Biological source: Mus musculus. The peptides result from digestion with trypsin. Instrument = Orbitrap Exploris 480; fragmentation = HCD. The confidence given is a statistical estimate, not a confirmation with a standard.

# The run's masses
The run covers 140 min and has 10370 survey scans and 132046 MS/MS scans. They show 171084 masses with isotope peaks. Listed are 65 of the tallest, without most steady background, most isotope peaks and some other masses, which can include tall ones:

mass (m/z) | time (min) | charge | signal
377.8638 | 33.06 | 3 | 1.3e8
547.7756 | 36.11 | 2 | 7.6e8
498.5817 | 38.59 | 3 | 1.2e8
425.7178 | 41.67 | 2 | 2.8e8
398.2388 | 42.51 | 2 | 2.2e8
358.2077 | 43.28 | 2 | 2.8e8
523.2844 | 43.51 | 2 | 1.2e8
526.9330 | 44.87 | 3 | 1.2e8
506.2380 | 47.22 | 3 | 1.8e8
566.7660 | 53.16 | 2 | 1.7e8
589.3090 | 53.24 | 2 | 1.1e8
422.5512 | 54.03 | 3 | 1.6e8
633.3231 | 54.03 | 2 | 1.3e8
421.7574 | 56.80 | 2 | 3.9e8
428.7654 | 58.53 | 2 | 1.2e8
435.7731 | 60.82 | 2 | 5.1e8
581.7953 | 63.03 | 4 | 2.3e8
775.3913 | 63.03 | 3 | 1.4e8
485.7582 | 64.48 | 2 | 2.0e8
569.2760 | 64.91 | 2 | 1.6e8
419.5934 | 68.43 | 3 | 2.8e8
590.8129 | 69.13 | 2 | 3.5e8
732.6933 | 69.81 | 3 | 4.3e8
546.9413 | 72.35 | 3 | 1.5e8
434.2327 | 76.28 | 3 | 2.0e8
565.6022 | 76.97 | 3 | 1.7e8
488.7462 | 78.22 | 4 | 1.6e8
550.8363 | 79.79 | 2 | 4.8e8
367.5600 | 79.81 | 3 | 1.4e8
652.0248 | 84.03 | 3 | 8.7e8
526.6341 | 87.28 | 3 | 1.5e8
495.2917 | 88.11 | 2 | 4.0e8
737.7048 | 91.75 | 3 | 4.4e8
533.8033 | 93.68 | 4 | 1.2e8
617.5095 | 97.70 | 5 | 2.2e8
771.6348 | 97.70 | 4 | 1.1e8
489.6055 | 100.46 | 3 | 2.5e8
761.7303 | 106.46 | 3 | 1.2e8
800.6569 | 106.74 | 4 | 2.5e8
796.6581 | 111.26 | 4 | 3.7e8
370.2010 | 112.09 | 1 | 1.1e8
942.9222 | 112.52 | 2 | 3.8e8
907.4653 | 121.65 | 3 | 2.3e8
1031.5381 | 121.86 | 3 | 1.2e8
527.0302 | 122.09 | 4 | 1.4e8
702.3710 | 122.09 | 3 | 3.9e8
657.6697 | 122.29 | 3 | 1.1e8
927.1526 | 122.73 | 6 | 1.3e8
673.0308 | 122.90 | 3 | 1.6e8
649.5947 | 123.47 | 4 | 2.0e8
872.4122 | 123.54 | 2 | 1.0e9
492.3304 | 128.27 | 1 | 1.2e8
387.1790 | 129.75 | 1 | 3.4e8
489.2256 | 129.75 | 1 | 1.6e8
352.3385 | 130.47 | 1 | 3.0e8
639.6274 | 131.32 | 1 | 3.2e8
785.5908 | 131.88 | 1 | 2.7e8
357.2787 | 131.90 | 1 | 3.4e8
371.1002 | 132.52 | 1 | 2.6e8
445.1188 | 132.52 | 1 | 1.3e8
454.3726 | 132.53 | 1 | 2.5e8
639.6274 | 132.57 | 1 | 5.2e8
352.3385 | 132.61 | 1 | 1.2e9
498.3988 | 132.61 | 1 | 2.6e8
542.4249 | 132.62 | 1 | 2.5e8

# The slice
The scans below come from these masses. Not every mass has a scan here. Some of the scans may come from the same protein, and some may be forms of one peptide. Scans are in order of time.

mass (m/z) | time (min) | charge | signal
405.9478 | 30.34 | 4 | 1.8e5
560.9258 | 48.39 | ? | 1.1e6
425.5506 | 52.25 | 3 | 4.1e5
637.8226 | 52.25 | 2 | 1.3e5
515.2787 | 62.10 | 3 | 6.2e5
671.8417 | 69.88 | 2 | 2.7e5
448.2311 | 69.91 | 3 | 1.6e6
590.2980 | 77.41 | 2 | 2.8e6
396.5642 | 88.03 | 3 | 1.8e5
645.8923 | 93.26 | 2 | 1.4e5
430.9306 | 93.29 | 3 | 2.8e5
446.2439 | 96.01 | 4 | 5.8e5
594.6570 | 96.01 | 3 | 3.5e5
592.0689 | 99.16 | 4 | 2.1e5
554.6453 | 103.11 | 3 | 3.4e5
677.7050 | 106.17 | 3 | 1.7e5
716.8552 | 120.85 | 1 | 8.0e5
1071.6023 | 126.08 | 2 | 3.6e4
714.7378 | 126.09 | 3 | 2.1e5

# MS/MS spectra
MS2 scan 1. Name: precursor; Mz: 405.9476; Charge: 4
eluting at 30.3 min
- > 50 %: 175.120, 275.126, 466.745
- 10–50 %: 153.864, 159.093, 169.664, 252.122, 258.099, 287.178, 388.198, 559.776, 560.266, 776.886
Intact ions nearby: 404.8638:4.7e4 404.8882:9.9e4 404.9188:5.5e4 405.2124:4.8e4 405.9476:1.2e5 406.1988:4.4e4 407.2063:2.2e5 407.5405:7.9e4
Proposed sequence: HHLDGETEEERIR - 99%
Explained peaks:
y1 +R	175.120
y4++ +ERI	287.178
y7++ +TEE	466.745
y9++ +GE	559.776
b2 +HH	275.126
b4++ +LD	252.122
b5 +G	560.266

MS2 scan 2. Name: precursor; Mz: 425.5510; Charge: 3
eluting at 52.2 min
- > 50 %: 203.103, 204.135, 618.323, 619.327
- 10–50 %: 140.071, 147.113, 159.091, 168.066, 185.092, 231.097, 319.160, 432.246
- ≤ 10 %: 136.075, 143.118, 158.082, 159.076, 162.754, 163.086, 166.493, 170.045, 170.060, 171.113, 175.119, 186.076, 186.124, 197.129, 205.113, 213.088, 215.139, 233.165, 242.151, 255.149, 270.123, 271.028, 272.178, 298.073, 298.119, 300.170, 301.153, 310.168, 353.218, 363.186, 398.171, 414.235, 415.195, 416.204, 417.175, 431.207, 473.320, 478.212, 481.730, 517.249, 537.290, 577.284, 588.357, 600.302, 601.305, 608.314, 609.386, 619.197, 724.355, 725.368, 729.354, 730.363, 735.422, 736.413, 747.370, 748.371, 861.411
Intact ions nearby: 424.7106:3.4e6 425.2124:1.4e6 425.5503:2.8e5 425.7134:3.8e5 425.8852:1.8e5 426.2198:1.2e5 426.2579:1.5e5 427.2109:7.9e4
Proposed sequence: AGIATHFVDSEK - 90%
Explained peaks:
y1 +K	147.113
y3 +SE	363.186
y4 +D	478.212
y5 +V	577.284
y6 +F	724.355
y7 +H	861.411
y7++	431.207
y8++ +T	481.730
y9++ +A	517.249
b3 +AGI	242.151
b5 +AT	414.235
y4-NH3++	231.097
Probable co-eluting peptide: TEWLDGK [z=2] - y2 204.135, y3 319.160, b3 417.175, y4 432.246, y5 618.323, y6 747.370

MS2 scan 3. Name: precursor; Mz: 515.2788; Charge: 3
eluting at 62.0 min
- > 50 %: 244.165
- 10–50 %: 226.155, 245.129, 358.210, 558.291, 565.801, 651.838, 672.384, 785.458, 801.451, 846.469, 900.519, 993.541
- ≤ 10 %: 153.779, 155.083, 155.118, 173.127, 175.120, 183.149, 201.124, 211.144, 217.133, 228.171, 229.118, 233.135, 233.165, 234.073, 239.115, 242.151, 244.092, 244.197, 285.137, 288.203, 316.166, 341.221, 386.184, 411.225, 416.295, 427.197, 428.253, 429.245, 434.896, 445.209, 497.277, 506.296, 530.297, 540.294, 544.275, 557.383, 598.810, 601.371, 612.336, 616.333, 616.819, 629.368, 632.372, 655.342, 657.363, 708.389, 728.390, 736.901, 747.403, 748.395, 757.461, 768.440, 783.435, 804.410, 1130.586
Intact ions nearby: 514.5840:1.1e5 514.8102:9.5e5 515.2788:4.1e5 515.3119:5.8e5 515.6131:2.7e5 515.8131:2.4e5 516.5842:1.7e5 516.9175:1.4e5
Against scan 2, the neutral mass is about 269.18 Da heavier. Shared peaks include scan 2's b3. Shifted by that mass: that scan's y1 to 416.295 (y3 here), y3 to 632.372 (y5 here), y4 to 747.403 (y6 here), y5 to 846.469 (y7 here), y6 to 993.541 (y8 here).
Proposed sequence: AGIATHFVDSEKLR - 99%
Explained peaks:
y1 +R	175.120
y2 +L	288.203
y3 +K	416.295
y5 +SE	632.372
y6 +D	747.403
y7 +V	846.469
y8 +F	993.541
y8++	497.277
y9 +H	1130.586
y9++	565.801
y10++ +T	616.333
y11++ +A	651.838
y12++ +I	708.389
y13++ +G	736.901
b3 +AGI	242.151
y13-NH3++	728.390
internal THF	386.184
Probable co-eluting peptide: KVEAPFIPK [z=2] - b2 228.171, y2 244.165, b4 428.253, y5 601.371, b7 785.458, y7 801.451, y8 900.519

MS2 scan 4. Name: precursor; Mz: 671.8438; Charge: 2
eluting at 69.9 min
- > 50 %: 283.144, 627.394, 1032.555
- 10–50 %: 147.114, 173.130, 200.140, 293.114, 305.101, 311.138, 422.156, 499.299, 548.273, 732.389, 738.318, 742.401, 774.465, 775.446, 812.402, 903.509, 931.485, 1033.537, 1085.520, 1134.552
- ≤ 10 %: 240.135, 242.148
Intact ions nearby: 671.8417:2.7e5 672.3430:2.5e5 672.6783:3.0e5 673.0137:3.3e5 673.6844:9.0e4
Proposed sequence: FYEEFPINRK - 99%
Explained peaks:
y1 +K	147.114
y5	627.394
y6 +F	774.465
y7 +E	903.509
y8 +E	1032.555
b2 +FY	311.138
a2	283.144
internal YE	293.114
internal YEE	422.156

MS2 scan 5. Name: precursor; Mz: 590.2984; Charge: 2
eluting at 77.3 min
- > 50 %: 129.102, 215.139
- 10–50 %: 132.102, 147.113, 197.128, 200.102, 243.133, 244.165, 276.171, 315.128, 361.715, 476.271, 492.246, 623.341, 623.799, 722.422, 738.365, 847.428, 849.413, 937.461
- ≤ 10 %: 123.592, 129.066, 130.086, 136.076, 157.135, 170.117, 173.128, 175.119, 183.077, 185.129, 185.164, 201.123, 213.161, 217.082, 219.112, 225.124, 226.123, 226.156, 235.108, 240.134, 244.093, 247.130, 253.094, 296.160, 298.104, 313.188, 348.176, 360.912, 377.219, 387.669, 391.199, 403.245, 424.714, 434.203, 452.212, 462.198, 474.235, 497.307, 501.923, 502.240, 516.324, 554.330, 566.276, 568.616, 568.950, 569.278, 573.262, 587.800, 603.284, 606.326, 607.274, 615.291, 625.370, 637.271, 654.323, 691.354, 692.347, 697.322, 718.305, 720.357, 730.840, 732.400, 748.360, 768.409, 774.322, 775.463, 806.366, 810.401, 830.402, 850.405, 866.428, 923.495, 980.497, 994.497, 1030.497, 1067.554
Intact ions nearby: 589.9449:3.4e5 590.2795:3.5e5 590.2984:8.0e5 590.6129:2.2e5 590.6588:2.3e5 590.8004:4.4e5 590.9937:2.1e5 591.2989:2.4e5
Proposed sequence: EIAQDFKTDL - 99%
Explained peaks:
y1 +L	132.102
y2 +D	247.130
y3 +T	348.176
y4 +K	476.271
y5 +F	623.341
y6 +D	738.365
y7 +Q	866.428
y8 +A	937.461
b2 +EI	243.133
y6-H2O	720.357
y7-NH3	849.413
y7-H2O++	424.714
b2-H2O	225.124
b3-H2O	296.160
b9-H2O	1030.497
a2	215.139
internal IAQ	313.188
internal AQD	315.128
internal FKT	377.219
internal DFK	391.199
internal AQDF	462.198
internal DFKT	492.246

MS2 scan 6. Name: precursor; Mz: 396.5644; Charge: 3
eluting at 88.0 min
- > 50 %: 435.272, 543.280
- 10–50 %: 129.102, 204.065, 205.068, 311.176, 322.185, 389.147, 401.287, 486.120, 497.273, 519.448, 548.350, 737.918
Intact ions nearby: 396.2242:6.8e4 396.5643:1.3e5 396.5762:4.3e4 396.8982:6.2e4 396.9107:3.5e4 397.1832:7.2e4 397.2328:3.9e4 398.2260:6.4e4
Proposed sequence: KDAIDPLLFR - 90%
Explained peaks:
y2 +FR	322.185
y3 +L	435.272
y4 +L	548.350
b5	543.280

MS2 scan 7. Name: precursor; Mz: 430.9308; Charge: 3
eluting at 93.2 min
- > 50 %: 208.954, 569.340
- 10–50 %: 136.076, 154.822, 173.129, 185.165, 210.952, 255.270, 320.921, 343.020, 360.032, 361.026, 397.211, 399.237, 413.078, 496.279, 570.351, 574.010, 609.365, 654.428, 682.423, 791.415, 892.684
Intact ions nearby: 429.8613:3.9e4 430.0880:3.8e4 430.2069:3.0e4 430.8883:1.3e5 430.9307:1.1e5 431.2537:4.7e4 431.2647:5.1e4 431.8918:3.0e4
Proposed sequence: REILGIIVSYK - 99%
Explained peaks:
y3 +SYK	397.211
y4 +V	496.279
y5 +I	609.365
b3 +REI	399.237
b5 +LG	569.340
b6 +I	682.423
imm Y	136.076

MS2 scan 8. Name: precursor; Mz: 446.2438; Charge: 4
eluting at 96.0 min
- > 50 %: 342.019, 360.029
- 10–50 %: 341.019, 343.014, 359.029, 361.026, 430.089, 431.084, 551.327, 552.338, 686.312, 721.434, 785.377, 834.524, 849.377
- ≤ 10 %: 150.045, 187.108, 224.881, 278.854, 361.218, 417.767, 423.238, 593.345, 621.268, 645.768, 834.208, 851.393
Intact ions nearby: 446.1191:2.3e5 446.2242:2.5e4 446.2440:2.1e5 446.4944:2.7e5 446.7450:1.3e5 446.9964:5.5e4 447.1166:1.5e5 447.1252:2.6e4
Proposed sequence: YGREDLDVLGLTFRK - 90%
Explained peaks:
y4	551.327
y6 +GL	721.434
y6++	361.218
y7 +L	834.524
y7++	417.767
b5	621.268
b7 +LD	849.377

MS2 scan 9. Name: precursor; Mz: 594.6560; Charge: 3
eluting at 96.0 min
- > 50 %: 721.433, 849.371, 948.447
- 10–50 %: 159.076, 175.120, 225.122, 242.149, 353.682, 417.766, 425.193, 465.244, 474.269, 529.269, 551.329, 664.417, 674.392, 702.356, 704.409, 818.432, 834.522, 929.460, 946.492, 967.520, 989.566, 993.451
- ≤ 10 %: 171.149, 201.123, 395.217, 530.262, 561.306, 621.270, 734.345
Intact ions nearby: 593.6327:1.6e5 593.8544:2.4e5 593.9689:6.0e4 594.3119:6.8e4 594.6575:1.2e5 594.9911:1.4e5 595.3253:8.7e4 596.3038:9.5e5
Same neutral mass as scan 8, at another charge and at about the same time. Recurring here: that scan's b5, b7, y4, y6, y7 and y7++.
Proposed sequence: YGREDLDVLGLTFRK - 99%
Explained peaks:
y4	551.329
y5 +L	664.417
y6 +G	721.433
y7 +L	834.522
y7++	417.766
b5	621.270
b6 +L	734.345
b7 +D	849.371
b7++	425.193
b8 +V	948.447
b14++	818.432
y6-NH3	704.409
Probable co-eluting peptide: KGEVFLYEIGGNIGER [z=3] - y1 175.120, y4 474.269, b5 561.306, b6 674.392, y7 702.356

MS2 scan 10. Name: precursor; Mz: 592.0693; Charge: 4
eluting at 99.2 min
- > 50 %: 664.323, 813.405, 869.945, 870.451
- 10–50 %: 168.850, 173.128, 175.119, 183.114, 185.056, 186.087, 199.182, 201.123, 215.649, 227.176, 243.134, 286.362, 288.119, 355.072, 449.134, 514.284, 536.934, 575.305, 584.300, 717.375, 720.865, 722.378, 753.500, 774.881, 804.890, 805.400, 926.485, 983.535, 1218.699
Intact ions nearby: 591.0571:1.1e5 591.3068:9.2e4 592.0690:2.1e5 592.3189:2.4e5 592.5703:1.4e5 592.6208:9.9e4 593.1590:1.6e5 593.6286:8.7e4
Proposed sequence: LSAELLLGQLNTEHTEADVRR - 90%
Explained peaks:
y1 +R	175.119
y3++ +VR	215.649
y11++	664.323
y12++ +L	720.865
y14++ +GQ	813.405
y15++ +L	869.945
y16++ +L	926.485
y19+++ +AEL	722.378
b2 +LS	201.123
b5 +AEL	514.284
y14-NH3++	804.890
b2-H2O	183.114
a2	173.128
internal GQ	186.087
internal LL-CO	199.182
internal LL	227.176
internal EL	243.134
internal SAE	288.119
y15++ 13C	870.451

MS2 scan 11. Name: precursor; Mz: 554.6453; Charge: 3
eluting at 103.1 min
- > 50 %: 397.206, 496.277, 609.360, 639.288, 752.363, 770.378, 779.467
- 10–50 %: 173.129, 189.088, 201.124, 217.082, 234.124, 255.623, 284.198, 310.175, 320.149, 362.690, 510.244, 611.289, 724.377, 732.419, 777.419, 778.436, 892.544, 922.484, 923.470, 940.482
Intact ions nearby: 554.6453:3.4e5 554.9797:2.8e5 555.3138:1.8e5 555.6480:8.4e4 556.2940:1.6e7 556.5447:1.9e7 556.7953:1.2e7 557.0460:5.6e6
Compared with scan 7, the neutral mass is about 371.14 Da heavier. Recurring here: scan 7's y3, y4 and y5. Shifted by that mass: scan 7's b3 to 770.378 (b7 here), b5 to 940.482 (b9 here).
Proposed sequence: EGANREILGIIVSYK - 99%
Explained peaks:
y2 +YK	310.175
y3 +S	397.206
y4 +V	496.277
y5 +I	609.360
y7 +GI	779.467
y8 +L	892.544
b7	770.378
b9 +LG	940.482
b5-H2O	510.244
b5-H2O++	255.623
b6-H2O	639.288
b6-H2O++	320.149
b7-H2O	752.363
b9-H2O	922.484
b9-NH3	923.470
internal ILG	284.198

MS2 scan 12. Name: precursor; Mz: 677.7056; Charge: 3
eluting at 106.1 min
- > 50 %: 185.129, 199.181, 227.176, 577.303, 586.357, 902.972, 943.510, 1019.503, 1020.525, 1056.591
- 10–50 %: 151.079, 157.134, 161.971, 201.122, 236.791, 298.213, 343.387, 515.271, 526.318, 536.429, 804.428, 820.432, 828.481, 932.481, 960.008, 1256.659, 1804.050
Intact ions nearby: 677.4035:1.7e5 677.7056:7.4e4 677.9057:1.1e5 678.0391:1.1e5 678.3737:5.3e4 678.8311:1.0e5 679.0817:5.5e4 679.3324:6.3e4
Proposed sequence: LLADLLHHVSQNITAETR - 90%
Explained peaks:
y5	577.303
y7 +NI	804.428
y8 +Q	932.481
y9 +S	1019.503
y16++	902.972
b2 +LL	227.176
b3 +A	298.213
b5 +DL	526.318
a2	199.181
Probable co-eluting peptide: IAILDIEPQTLK [z=2] - b2 185.129, y5 586.357, y7 828.481, y8 943.510, y9 1056.591

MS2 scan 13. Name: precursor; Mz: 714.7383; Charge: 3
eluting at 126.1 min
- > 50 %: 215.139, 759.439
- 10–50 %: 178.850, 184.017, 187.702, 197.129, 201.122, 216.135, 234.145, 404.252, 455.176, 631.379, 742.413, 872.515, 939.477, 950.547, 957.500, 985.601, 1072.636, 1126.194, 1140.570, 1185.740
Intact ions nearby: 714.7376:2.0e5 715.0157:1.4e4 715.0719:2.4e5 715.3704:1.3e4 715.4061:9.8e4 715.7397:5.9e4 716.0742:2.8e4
Proposed sequence: EIDDSVGKILSLLQNLGISK - 90%
Explained peaks:
y2 +SK	234.145
y4 +GI	404.252
y6 +NL	631.379
y7 +Q	759.439
y8 +L	872.515
y9 +L	985.601
y10 +S	1072.636
y11 +L	1185.740
y18++	950.547
b9	957.500
y2-H2O	216.135
y7-NH3	742.413
b4-H2O	455.176
b9-H2O	939.477
b11-NH3	1140.570
a2	215.139
internal LS	201.122

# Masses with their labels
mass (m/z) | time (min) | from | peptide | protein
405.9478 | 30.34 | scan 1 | HHLDGETEEERIR | Gstm1
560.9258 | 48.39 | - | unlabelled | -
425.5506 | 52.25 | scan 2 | AGIATHFVDSEK | Hibch
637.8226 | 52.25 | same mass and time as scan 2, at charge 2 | AGIATHFVDSEK | Hibch
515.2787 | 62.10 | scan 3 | AGIATHFVDSEKLR | Hibch
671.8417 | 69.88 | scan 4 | FYEEFPINRK | Galns
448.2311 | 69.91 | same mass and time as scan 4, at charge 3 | FYEEFPINRK | Galns
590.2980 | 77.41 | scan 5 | EIAQDFKTDL | H3-3a (or a close relative)
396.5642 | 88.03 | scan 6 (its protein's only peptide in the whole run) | KDAIDPLLFR | Baz1a (rests on one peptide)
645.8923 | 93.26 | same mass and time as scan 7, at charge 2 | REILGIIVSYK | Arrb1
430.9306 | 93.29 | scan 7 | REILGIIVSYK | Arrb1
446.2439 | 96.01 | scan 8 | YGREDLDVLGLTFRK | Arrb1
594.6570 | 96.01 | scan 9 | YGREDLDVLGLTFRK | Arrb1
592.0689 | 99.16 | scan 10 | LSAELLLGQLNTEHTEADVRR | Tab1
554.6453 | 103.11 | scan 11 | EGANREILGIIVSYK | Arrb1
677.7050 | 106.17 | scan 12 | LLADLLHHVSQNITAETR | Dffb
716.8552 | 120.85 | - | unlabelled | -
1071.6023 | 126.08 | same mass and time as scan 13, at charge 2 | EIDDSVGKILSLLQNLGISK | Galns
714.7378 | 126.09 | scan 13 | EIDDSVGKILSLLQNLGISK | Galns

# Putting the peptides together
- Scans 2 and 3: 2 peptides of 3-hydroxyisobutyryl-CoA hydrolase, mitochondrial (Hibch, Q8QZS1). These scans cover residues 209-222 of its 385 residues.
- Scans 4 and 13: 2 peptides of N-acetylgalactosamine-6-sulfatase (Galns, Q571E4). These scans cover residues 187-196 and 258-277 of its 520 residues.
- Scans 7, 8, 9 and 11: 3 peptides of Beta-arrestin-1 (Arrb1, Q8BWG8). These scans cover residues 63-77 and 308-322 of its 418 residues.